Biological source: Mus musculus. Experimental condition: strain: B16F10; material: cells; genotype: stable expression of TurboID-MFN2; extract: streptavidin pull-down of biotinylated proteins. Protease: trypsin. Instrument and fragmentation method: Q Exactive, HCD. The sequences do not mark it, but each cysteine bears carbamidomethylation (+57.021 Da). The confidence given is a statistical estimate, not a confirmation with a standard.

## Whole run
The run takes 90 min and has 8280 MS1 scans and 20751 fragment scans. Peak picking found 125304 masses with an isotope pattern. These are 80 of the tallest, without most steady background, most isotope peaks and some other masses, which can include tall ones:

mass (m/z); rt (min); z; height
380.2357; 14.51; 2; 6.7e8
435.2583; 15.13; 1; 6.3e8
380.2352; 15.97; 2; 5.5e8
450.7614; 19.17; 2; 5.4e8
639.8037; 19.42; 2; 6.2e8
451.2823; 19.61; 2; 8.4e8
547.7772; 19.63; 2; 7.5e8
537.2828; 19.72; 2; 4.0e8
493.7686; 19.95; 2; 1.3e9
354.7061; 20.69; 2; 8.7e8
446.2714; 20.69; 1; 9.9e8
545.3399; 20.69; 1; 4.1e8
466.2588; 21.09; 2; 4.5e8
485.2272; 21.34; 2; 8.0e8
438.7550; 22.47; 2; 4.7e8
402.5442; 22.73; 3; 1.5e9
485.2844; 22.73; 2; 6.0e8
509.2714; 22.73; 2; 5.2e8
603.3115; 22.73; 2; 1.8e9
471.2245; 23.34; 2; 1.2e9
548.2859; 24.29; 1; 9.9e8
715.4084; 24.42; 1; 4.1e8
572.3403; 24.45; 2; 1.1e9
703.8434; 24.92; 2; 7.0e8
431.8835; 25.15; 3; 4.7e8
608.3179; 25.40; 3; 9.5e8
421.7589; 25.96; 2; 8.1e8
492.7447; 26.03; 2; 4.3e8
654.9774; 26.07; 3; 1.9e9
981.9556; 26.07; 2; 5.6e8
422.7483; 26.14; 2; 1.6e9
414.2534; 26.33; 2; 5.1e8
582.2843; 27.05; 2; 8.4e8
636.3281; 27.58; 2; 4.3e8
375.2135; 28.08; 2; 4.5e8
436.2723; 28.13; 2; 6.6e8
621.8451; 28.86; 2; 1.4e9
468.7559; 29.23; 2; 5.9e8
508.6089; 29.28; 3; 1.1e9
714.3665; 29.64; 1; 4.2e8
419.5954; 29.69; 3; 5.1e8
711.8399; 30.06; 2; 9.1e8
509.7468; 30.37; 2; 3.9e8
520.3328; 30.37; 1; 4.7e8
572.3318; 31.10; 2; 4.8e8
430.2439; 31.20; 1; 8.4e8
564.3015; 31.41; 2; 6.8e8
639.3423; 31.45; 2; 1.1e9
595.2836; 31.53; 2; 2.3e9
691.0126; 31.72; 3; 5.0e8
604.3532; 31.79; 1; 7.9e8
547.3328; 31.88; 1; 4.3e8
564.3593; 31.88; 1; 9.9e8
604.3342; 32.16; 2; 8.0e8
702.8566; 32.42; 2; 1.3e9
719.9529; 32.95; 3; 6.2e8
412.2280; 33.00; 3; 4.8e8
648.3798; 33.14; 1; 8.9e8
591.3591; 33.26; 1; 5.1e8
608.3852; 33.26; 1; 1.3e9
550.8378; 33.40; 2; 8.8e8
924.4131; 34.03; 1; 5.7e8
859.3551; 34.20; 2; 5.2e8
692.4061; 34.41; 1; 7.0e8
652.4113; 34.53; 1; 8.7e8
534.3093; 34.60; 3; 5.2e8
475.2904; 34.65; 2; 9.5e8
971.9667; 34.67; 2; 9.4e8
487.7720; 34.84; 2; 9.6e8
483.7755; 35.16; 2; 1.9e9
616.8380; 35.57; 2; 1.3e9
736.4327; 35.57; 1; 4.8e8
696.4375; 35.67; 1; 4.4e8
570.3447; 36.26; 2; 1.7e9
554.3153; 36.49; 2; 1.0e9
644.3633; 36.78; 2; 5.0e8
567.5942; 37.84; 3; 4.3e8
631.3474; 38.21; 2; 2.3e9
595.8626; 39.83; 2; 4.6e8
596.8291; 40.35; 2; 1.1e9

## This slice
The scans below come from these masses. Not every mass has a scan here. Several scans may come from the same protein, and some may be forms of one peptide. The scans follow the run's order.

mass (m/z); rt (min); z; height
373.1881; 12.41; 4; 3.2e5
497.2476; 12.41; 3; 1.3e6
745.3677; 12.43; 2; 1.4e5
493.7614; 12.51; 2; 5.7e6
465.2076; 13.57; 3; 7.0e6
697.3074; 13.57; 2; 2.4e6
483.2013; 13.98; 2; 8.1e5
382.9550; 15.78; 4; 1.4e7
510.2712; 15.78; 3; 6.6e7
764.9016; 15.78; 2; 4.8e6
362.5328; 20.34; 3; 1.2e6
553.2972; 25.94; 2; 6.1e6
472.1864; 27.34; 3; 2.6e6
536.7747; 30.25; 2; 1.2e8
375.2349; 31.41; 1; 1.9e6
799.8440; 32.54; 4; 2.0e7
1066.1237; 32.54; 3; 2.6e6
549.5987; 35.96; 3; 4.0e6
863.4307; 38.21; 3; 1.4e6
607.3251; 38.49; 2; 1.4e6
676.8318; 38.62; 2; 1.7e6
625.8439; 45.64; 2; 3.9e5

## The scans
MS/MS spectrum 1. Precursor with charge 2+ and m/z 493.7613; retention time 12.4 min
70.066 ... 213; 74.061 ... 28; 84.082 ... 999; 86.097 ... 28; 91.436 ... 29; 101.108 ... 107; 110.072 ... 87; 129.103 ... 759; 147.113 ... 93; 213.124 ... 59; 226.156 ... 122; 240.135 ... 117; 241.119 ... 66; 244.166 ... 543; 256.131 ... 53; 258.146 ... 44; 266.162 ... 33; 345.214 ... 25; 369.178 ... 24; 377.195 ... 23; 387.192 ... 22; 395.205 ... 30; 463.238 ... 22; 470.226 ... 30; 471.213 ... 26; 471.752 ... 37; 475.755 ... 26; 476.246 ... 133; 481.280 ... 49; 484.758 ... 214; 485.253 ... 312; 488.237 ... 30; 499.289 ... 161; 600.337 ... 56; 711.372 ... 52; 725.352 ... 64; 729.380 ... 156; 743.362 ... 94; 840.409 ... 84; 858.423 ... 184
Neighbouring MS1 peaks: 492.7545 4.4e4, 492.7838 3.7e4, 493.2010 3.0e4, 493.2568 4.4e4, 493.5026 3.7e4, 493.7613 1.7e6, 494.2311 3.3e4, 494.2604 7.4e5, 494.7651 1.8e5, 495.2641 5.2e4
Proposed peptide: KEETPGTPK
Assignment confidence: confident, 99%
Source protein: Translocation protein SEC62 (Sec62, Q8BU14)
Annotation: 70.066 = imm(P), 74.061 = imm(T), 84.082 = imm(K-NH3), 101.108 = a1, 129.103 = y1-H2O, 147.113 = y1, 226.156 = y2-H2O, 240.135 = b2-H2O, 241.119 = b2-NH3, 244.166 = y2, 256.131 = int(TPG), 258.146 = b2, 345.214 = y3, 369.178 = b3-H2O, 387.192 = b3, 470.226 = b4-H2O, 471.213 = b4-NH3, 481.280 = y5-H2O, 484.758 = prec-H2O++, 485.253 = prec-NH3++, 488.237 = b4, 499.289 = y5, 600.337 = y6, 711.372 = y7-H2O, 725.352 = b7-H2O, 729.380 = y7, 743.362 = b7, 840.409 = b8, 858.423 = y8

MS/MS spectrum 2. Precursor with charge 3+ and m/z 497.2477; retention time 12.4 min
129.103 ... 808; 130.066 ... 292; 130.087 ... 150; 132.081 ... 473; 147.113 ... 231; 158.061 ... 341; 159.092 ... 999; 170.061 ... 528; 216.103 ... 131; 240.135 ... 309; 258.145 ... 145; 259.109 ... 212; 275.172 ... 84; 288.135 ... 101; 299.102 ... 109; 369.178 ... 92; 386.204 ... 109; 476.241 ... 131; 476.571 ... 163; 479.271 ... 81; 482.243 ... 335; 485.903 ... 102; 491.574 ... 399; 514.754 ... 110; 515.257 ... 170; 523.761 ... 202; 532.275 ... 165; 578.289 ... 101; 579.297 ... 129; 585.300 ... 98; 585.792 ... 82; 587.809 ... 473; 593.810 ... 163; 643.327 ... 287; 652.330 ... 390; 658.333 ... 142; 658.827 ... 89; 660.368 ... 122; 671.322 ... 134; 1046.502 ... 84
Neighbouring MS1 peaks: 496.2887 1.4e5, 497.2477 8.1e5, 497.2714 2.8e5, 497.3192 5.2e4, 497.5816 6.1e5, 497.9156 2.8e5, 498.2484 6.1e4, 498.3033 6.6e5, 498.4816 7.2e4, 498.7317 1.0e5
Proposed peptide: WEKEQEKEQQK
Assignment confidence: confident, 99%
Source protein: TBC1 domain family member 10B (Tbc1d10b, Q8BHL3)
Annotation: 129.103 = y1-H2O, 130.087 = y1-NH3, 147.113 = y1, 159.092 = imm(W), 258.145 = y2-NH3, 275.172 = y2, 288.135 = a2, 386.204 = y3-NH3, 491.574 = prec-NH3+++, 514.754 = y8-H2O++, 523.761 = y8++, 532.275 = y4, 579.297 = y9-NH3++, 587.809 = y9++, 643.327 = y10-H2O++, 652.330 = y10++, 660.368 = y5

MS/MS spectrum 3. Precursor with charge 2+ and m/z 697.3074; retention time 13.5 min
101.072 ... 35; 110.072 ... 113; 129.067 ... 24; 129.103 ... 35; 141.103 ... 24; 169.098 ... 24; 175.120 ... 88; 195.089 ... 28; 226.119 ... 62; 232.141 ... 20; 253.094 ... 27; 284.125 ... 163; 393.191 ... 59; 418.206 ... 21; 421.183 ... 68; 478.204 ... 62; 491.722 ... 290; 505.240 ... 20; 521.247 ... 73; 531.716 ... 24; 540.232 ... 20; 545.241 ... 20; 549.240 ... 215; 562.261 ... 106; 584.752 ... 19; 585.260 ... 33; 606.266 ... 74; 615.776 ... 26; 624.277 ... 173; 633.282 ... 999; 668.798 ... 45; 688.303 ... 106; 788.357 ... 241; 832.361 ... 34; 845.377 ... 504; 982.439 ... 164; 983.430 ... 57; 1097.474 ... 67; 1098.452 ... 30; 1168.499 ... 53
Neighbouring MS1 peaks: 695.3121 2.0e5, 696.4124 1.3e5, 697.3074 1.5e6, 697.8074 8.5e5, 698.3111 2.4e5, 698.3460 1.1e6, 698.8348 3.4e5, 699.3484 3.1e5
Proposed peptide: GAPADHGPEGSGGER
Assignment confidence: confident, 99%
Source protein: Translocation protein SEC62 (Sec62, Q8BU14)
Annotation: 101.072 = a2, 110.072 = imm(H), 129.067 = b2, 141.103 = int(AP-CO), 169.098 = int(AP), 175.120 = y1, 195.089 = int(HG), 226.119 = b3, 253.094 = int(DH), 284.125 = int(PAD), 418.206 = y4, 421.183 = int(PADH), 478.204 = int(PADHG), 491.722 = y10++, 505.240 = y5, 521.247 = a6, 540.232 = y11-H2O++, 549.240 = b6, 562.261 = y6, 584.752 = y12++, 606.266 = b7, 624.277 = y13-H2O++, 633.282 = y13++, 668.798 = y14++, 688.303 = prec-H2O++, 788.357 = y8, 832.361 = b9, 845.377 = y9, 982.439 = y10, 1097.474 = y11, 1168.499 = y12

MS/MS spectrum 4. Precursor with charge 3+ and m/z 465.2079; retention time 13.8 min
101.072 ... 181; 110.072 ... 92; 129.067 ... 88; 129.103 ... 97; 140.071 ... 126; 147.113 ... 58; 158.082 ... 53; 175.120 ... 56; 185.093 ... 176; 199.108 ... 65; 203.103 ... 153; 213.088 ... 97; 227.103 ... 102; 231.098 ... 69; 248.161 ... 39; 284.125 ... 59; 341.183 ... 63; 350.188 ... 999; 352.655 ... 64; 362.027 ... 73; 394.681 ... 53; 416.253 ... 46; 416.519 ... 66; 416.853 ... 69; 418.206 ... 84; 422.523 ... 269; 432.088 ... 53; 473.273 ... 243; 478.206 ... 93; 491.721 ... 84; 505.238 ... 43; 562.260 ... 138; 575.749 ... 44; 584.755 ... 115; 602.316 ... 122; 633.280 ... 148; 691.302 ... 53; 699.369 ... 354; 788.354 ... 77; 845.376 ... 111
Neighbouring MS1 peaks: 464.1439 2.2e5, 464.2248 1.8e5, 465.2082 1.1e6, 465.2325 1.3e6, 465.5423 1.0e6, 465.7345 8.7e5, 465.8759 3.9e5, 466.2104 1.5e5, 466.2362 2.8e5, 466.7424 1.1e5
Same neutral mass as scan 3, at another charge and at about the same time. Recurring here: scan 3's y4, y5, y6, y8, y9, y10++, y12++ and y13++.
Proposed peptide: GAPADHGPEGSGGER
Assignment confidence: confident, 99%
Source protein: Translocation protein SEC62 (Sec62, Q8BU14)
Annotation: 101.072 = a2, 110.072 = imm(H), 129.067 = b2, 175.120 = y1, 284.125 = int(PAD), 394.681 = y8++, 418.206 = y4, 422.523 = y13+++, 478.206 = int(PADHG), 491.721 = y10++, 505.238 = y5, 562.260 = y6, 575.749 = y12-H2O++, 584.755 = y12++, 633.280 = y13++, 691.302 = y7, 788.354 = y8, 845.376 = y9
Further peaks fit a co-eluting peptide: ETPEGPATK (2+, m/z 465.23): 147.113 = y1, 231.098 = b2, 248.161 = y2, 416.253 = y4, 473.273 = y5, 602.316 = y6, 699.369 = y7

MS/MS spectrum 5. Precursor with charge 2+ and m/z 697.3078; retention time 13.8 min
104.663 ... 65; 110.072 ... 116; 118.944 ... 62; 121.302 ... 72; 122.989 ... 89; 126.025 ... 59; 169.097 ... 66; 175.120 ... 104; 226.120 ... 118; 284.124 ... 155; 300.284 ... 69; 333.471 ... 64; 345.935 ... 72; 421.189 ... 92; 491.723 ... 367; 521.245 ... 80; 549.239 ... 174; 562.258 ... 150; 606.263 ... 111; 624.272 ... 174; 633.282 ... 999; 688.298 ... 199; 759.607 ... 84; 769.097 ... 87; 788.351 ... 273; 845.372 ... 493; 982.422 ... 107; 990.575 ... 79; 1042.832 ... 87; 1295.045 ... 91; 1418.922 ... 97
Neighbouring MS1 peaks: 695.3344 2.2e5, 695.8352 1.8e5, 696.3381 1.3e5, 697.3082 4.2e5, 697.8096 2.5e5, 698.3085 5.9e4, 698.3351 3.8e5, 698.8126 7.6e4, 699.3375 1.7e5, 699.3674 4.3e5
The same precursor as scan 3 and at about the same time. Shared peaks include that scan's b7, y1, y6, y8, y9, y10, y10++ and y13++.
Proposed peptide: GAPADHGPEGSGGER
Assignment confidence: confident, 99%
Source protein: Translocation protein SEC62 (Sec62, Q8BU14)
Annotation: 110.072 = imm(H), 169.097 = int(AP), 175.120 = y1, 226.120 = b3, 284.124 = int(PAD), 491.723 = y10++, 521.245 = a6, 549.239 = b6, 562.258 = y6, 606.263 = b7, 624.272 = y13-H2O++, 633.282 = y13++, 688.298 = prec-H2O++, 788.351 = y8, 845.372 = y9, 982.422 = y10

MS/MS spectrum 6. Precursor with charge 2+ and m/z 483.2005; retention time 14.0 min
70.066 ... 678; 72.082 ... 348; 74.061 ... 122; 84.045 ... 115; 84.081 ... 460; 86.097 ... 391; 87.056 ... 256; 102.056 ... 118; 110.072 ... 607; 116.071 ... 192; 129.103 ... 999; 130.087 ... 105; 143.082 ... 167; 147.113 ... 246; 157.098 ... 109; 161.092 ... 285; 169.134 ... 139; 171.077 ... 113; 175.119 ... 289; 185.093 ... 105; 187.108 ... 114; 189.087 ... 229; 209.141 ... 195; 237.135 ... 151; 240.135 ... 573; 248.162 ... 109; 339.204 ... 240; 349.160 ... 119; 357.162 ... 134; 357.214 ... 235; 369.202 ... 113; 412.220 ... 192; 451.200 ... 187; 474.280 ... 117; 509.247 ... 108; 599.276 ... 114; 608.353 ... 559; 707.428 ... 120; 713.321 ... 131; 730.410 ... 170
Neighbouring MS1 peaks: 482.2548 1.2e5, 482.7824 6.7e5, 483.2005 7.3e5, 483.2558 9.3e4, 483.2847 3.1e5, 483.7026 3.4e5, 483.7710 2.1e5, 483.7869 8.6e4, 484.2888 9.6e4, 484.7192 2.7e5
Proposed peptide: STNM(ox)M(ox)GHR
Assignment confidence: fairly confident, 90%
Source protein: Translocation protein SEC62 (Sec62, Q8BU14)
Annotation: 74.061 = imm(T), 87.056 = imm(N), 110.072 = imm(H), 161.092 = a2, 171.077 = b2-H2O, 175.119 = y1, 189.087 = b2, 369.202 = y3, 451.200 = prec-CH4SO++, 599.276 = y5-CH4SO

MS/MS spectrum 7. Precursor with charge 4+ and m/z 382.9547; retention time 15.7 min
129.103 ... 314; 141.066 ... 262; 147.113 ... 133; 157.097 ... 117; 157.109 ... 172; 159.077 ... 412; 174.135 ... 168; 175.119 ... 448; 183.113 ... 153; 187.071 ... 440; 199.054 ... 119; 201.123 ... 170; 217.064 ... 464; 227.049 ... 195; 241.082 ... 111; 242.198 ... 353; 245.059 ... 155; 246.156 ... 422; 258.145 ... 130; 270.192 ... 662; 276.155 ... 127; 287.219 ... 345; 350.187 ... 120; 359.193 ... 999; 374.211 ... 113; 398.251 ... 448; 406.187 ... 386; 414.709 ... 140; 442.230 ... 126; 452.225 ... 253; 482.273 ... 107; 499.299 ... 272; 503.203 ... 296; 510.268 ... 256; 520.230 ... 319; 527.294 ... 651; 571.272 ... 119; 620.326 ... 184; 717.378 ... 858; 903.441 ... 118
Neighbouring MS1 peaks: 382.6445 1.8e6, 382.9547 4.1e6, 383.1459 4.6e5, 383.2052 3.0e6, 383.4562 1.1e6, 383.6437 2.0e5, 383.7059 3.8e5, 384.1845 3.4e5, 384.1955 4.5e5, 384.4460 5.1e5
Proposed peptide: RIQEVGEPSKEEK
Assignment confidence: confident, 99%
Source protein: Translocation protein SEC62 (Sec62, Q8BU14)
Annotation: 129.103 = y1-H2O, 147.113 = y1, 157.097 = int(VG), 159.077 = int(GE-CO), 187.071 = int(GE), 242.198 = a2, 258.145 = y2-H2O, 270.192 = b2, 276.155 = y2, 350.187 = y6-H2O++, 359.193 = y6++, 398.251 = b3, 414.709 = y7-H2O++, 442.230 = int(EPSK), 452.225 = y8++, 499.299 = a4, 510.268 = b4-NH3, 527.294 = b4, 571.272 = int(PSKEE), 620.326 = y5, 717.378 = y6, 903.441 = y8

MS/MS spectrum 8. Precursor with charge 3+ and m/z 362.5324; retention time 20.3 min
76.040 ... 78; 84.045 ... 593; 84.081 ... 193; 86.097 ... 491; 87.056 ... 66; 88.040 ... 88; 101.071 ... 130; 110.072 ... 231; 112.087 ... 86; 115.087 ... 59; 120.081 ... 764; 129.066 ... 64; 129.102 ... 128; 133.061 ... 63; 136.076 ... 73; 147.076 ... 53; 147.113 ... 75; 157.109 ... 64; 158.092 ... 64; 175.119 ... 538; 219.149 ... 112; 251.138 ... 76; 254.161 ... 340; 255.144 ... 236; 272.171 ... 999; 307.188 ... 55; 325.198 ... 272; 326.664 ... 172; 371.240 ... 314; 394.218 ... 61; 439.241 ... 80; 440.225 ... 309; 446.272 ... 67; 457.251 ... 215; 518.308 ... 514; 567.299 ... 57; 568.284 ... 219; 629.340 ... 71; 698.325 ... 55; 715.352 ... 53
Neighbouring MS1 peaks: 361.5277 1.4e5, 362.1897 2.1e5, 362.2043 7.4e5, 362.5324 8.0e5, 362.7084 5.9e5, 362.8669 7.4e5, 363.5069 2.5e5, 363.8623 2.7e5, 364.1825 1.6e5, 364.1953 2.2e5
Proposed peptide: RPAN(deam)QFVPR
Assignment confidence: confident, 98%
Source protein: Casein kinase II subunit beta (Csnk2b, P67871)
Annotation: 84.045 = imm(Q-NH3), 101.071 = imm(Q), 112.087 = imm(R-NH3), 120.081 = imm(F), 157.109 = y1-H2O, 158.092 = y1-NH3, 175.119 = y1, 254.161 = b2, 255.144 = y2-NH3, 272.171 = y2, 307.188 = b3-H2O, 325.198 = b3, 371.240 = y3, 440.225 = b4, 518.308 = y4, 568.284 = b5, 629.340 = y5-NH3, 698.325 = b6-NH3, 715.352 = b6

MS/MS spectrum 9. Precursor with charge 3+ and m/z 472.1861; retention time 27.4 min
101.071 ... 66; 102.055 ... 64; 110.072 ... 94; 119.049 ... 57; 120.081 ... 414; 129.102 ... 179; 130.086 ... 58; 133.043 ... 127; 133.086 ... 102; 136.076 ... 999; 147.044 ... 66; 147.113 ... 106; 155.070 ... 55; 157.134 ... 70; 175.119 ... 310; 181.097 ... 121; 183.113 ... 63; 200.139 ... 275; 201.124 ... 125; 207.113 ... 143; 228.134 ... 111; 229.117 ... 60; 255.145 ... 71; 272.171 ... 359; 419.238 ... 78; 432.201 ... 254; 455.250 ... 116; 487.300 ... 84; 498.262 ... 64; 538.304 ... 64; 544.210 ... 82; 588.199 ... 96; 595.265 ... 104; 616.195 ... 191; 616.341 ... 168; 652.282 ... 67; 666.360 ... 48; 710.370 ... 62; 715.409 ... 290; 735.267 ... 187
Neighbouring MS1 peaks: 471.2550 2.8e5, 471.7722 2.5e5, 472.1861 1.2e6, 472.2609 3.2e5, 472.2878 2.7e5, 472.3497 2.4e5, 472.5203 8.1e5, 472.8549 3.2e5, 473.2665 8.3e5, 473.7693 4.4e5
Proposed peptide: YQQGDFGYCPR, carrying an aluminium ion in place of three protons (+23.958 Da) at an undetermined site
Assignment confidence: fairly confident, 90%
Source protein: Casein kinase II subunit beta (Csnk2b, P67871)
Annotation: 101.071 = imm(Q), 120.081 = imm(F), 133.043 = imm(C(cam)), 136.076 = imm(Y), 175.119 = y1, 255.145 = y2-NH3, 272.171 = y2, 432.201 = y3, 588.199 = a5, 595.265 = y4, 616.195 = b5, 652.282 = y5

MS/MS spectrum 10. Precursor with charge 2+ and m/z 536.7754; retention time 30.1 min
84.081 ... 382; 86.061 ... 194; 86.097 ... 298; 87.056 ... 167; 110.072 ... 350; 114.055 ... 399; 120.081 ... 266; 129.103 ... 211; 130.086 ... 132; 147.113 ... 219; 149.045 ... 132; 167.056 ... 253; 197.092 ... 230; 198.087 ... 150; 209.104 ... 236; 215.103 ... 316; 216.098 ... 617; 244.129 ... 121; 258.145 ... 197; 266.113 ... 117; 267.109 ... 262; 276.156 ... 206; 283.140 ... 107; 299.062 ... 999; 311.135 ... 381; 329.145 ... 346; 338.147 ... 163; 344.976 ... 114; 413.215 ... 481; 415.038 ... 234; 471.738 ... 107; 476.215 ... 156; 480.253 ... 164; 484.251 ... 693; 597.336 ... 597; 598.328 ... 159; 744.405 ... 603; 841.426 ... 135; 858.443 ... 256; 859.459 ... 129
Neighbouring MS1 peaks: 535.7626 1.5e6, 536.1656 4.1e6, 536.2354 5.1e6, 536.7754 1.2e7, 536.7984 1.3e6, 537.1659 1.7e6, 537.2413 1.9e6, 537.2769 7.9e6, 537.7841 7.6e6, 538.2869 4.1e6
Proposed peptide: (ac)-ATNFLAHEK
Assignment confidence: confident, 99%
Source protein: Elongation factor 1-delta (Eef1d, P57776)
Annotation: 84.081 = imm(K-NH3), 86.061 = a1, 86.097 = imm(L/I), 87.056 = imm(N), 110.072 = imm(H), 114.055 = b1, 120.081 = imm(F), 129.103 = y1-H2O, 130.086 = y1-NH3, 147.113 = y1, 197.092 = b2-H2O, 198.087 = int(TN-H2O), 209.104 = int(AH), 215.103 = b2, 216.098 = int(TN), 258.145 = y2-H2O, 267.109 = int(HE), 276.156 = y2, 311.135 = b3-H2O, 329.145 = b3, 338.147 = int(AHE), 413.215 = y3, 471.738 = y8-NH3++, 476.215 = b4, 480.253 = y8++, 484.251 = y4, 597.336 = y5, 744.405 = y6, 841.426 = y7-NH3, 858.443 = y7

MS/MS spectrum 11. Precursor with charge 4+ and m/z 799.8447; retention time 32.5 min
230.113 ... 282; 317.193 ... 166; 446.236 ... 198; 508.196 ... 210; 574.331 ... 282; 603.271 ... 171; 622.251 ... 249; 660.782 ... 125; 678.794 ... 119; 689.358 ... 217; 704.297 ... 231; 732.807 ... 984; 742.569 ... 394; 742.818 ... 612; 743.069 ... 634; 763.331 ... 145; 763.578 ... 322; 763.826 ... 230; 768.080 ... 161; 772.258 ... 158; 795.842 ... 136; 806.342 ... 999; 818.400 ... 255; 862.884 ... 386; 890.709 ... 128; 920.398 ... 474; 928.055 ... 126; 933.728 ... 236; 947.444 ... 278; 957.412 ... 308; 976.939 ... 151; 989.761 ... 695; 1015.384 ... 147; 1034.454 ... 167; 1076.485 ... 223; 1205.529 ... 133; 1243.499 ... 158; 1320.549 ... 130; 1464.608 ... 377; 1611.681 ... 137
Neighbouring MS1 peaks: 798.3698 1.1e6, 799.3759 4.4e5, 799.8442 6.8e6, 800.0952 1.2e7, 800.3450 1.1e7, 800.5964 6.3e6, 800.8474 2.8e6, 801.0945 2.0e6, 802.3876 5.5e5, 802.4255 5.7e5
Proposed peptide: GATPAEDDEDKDIDLFGSDEEEEDKEAAR
Assignment confidence: confident, 99%
Source protein: Elongation factor 1-delta (Eef1d, P57776)
Annotation: 230.113 = b3, 317.193 = y3, 446.236 = y4, 574.331 = y5, 603.271 = y10++, 660.782 = y11++, 689.358 = y6, 704.297 = y12++, 732.807 = y13++, 742.569 = y26++++, 742.818 = y26++++ isotope, 743.069 = y26++++ 2nd isotope, 806.342 = y14++, 818.400 = y7, 862.884 = y15++, 890.709 = y23+++, 920.398 = y16++, 933.728 = y24+++, 947.444 = y8, 957.412 = y25+++, 976.939 = y17++, 989.761 = y26+++, 1034.454 = y18++, 1076.485 = y9, 1205.529 = y10, 1320.549 = y11, 1464.608 = y13, 1611.681 = y14

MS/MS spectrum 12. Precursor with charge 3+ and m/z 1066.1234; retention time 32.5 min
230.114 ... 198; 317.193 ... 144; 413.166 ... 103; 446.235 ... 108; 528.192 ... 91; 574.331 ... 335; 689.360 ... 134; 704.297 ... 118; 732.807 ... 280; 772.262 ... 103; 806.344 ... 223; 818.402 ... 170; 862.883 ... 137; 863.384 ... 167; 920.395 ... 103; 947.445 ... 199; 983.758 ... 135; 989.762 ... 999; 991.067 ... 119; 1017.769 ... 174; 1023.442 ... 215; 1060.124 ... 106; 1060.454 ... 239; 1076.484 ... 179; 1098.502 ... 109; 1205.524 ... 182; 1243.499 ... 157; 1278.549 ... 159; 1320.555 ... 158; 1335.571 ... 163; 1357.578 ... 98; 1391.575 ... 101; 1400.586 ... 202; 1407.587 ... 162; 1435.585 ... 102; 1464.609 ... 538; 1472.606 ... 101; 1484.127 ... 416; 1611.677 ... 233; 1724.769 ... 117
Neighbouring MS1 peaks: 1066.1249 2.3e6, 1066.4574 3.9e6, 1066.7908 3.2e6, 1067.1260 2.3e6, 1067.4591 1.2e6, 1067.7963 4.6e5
Same neutral mass as scan 11, at another charge and at about the same time. The peaks in common include that scan's y11, y12++, y13, y13++, y14, y14++, y15++ and y16++.
Proposed peptide: GATPAEDDEDKDIDLFGSDEEEEDKEAAR
Assignment confidence: confident, 99%
Source protein: Elongation factor 1-delta (Eef1d, P57776)
Annotation: 230.114 = b3, 317.193 = y3, 413.166 = int(PAED), 446.235 = y4, 528.192 = int(PAEDD), 574.331 = y5, 689.360 = y6, 704.297 = y12++, 732.807 = y13++, 806.344 = y14++, 818.402 = y7, 862.883 = y15++, 863.384 = y15++ isotope, 920.395 = y16++, 947.445 = y8, 1023.442 = y27+++, 1060.124 = prec-H2O+++, 1060.454 = prec-NH3+++, 1076.484 = y9, 1098.502 = y19++, 1205.524 = y10, 1320.555 = y11, 1335.571 = y23++, 1357.578 = b13, 1391.575 = y24-NH3++, 1407.587 = y12, 1464.609 = y13, 1472.606 = b14, 1484.127 = y26++, 1611.677 = y14, 1724.769 = y15

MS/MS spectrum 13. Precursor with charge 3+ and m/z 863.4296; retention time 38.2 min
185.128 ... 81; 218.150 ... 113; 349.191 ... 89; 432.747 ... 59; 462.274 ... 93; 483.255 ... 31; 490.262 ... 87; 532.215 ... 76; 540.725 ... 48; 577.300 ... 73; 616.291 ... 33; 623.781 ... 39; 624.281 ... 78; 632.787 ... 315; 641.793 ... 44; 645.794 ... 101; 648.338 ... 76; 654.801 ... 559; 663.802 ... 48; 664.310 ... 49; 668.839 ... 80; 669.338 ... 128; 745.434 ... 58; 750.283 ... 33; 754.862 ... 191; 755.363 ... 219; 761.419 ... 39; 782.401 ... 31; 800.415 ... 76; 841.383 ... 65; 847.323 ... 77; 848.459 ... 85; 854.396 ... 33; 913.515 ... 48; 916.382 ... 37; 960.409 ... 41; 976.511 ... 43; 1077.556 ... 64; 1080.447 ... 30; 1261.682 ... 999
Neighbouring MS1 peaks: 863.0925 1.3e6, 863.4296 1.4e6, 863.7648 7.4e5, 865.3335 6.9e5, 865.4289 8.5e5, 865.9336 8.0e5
Proposed peptide: unknown

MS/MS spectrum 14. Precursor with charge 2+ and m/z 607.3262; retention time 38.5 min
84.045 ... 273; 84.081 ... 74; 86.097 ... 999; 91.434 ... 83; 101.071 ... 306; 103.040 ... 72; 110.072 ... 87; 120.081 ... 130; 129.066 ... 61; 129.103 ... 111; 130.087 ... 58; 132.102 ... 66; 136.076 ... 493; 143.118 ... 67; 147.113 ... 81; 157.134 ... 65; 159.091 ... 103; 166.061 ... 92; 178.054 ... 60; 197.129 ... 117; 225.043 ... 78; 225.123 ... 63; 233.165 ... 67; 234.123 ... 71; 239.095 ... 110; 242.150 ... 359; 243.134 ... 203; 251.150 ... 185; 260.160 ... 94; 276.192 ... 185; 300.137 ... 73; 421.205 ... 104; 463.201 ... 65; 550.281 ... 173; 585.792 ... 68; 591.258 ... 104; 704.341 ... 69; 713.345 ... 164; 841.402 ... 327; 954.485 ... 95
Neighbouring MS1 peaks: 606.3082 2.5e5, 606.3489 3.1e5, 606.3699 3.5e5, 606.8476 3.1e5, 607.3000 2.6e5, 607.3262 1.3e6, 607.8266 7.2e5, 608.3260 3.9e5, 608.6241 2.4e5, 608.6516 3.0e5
Proposed peptide: IHPMAYQLQL
Assignment confidence: confident, 99%
Source protein: Casein kinase II subunit beta (Csnk2b, P67871)
Annotation: 84.045 = imm(Q-NH3), 86.097 = imm(L/I), 101.071 = imm(Q), 110.072 = imm(H), 132.102 = y1, 136.076 = imm(Y), 242.150 = y2-H2O, 243.134 = y2-NH3, 251.150 = b2, 260.160 = y2, 300.137 = int(PMA), 421.205 = b7++, 463.201 = int(PMAY), 550.281 = b5, 591.258 = int(PMAYQ), 704.341 = int(PMAYQL), 713.345 = b6, 841.402 = b7, 954.485 = b8

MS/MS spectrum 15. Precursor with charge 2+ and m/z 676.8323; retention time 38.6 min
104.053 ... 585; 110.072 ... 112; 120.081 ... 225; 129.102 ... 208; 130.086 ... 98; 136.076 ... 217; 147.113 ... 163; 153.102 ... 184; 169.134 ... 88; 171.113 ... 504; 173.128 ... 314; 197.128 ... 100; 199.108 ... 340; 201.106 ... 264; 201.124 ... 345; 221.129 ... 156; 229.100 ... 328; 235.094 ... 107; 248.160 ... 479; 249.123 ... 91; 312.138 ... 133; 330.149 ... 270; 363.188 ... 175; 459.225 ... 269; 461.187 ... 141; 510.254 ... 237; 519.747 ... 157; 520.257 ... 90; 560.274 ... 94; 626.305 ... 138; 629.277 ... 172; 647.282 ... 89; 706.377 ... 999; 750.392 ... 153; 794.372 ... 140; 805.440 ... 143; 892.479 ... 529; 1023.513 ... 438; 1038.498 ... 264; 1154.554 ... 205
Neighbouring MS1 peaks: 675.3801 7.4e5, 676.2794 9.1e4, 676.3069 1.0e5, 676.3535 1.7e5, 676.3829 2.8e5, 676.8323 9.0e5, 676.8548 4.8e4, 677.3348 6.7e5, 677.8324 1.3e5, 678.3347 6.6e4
Proposed peptide: TPMMSVPVFDTK
Assignment confidence: confident, 99%
Source protein: DNA-directed RNA polymerase I subunit RPA1 (Polr1a, O35134)
Annotation: 104.053 = imm(M), 120.081 = imm(F), 129.102 = y1-H2O, 130.086 = y1-NH3, 147.113 = y1, 169.134 = int(VP-CO), 171.113 = a2, 197.128 = int(VP), 199.108 = b2, 201.106 = int(PM-CO), 229.100 = int(PM), 248.160 = y2, 312.138 = b3-H2O, 330.149 = b3, 363.188 = y3, 459.225 = int(PVFD), 461.187 = b4, 510.254 = y4, 560.274 = int(PVFDT), 626.305 = y11++, 629.277 = b6-H2O, 647.282 = b6, 706.377 = y6, 805.440 = y7, 892.479 = y8, 1023.513 = y9, 1154.554 = y10

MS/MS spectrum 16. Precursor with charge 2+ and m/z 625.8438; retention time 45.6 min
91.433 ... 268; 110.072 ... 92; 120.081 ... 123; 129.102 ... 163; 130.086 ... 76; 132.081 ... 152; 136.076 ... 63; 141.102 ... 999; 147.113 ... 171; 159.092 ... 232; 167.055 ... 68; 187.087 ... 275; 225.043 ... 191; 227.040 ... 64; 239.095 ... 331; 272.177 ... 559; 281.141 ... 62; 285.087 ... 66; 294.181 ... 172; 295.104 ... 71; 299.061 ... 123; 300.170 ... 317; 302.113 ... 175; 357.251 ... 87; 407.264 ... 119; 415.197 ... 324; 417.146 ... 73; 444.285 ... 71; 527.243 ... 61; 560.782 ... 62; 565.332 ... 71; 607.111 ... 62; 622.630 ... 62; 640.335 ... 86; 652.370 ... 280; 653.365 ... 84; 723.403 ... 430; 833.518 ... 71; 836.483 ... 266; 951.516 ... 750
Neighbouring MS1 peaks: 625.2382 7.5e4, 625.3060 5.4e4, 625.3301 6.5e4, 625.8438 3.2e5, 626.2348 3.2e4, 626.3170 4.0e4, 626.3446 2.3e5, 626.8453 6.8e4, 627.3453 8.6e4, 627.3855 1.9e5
Proposed peptide: LWDLASGTLFK
Assignment confidence: confident, 99%
Source protein: TAF5-like RNA polymerase II p300/CBP-associated factor-associated factor 65 kDa subunit 5L (Taf5l, Q91WQ5)
Annotation: 120.081 = imm(F), 129.102 = y1-H2O, 130.086 = y1-NH3, 147.113 = y1, 159.092 = imm(W), 272.177 = a2, 294.181 = y2, 300.170 = b2, 302.113 = int(WD), 407.264 = y3, 415.197 = b3, 560.782 = y10-NH3++, 565.332 = y5, 652.370 = y6, 723.403 = y7, 836.483 = y8, 951.516 = y9

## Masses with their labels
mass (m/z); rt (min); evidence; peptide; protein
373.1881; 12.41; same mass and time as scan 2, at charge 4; WEKEQEKEQQK; Tbc1d10b
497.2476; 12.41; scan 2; WEKEQEKEQQK; Tbc1d10b
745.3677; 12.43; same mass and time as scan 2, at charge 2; WEKEQEKEQQK; Tbc1d10b
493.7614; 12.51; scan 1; KEETPGTPK; Sec62
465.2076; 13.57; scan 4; GAPADHGPEGSGGER; Sec62
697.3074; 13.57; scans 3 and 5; GAPADHGPEGSGGER; Sec62
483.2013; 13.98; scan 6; STNM(ox)M(ox)GHR; Sec62
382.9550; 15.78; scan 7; RIQEVGEPSKEEK; Sec62
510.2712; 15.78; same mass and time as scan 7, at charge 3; RIQEVGEPSKEEK; Sec62
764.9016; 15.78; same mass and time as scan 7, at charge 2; RIQEVGEPSKEEK; Sec62
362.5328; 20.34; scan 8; RPAN(deam)QFVPR; Csnk2b
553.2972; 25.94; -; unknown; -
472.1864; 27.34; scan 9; YQQGDFGYCPR + an aluminium ion in place of three protons (+23.958 Da) (site open); Csnk2b
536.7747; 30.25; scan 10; (ac)-ATNFLAHEK; Eef1d
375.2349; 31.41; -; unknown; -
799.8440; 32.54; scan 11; GATPAEDDEDKDIDLFGSDEEEEDKEAAR; Eef1d
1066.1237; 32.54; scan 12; GATPAEDDEDKDIDLFGSDEEEEDKEAAR; Eef1d
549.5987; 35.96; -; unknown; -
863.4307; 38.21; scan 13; unknown; -
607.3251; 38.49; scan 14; IHPMAYQLQL; Csnk2b
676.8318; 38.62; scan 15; TPMMSVPVFDTK; Polr1a
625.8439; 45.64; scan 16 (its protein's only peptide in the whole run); LWDLASGTLFK; Taf5l (rests on one peptide)

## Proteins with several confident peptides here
- Scans 1, 3, 4, 5, 6 and 7: 4 peptides of Translocation protein SEC62 (Sec62, Q8BU14). These scans cover residues 10-22, 36-43, 152-160 and 325-339 of its 398 residues.
- Scans 8, 9 and 14: 3 peptides of Casein kinase II subunit beta (Csnk2b, P67871). These scans cover residues 101-111, 178-186 and 192-201 of its 215 residues.
- Scans 10, 11 and 12: 2 peptides of Elongation factor 1-delta (Eef1d, P57776). These scans cover residues 2-10 and 145-173 of its 281 residues.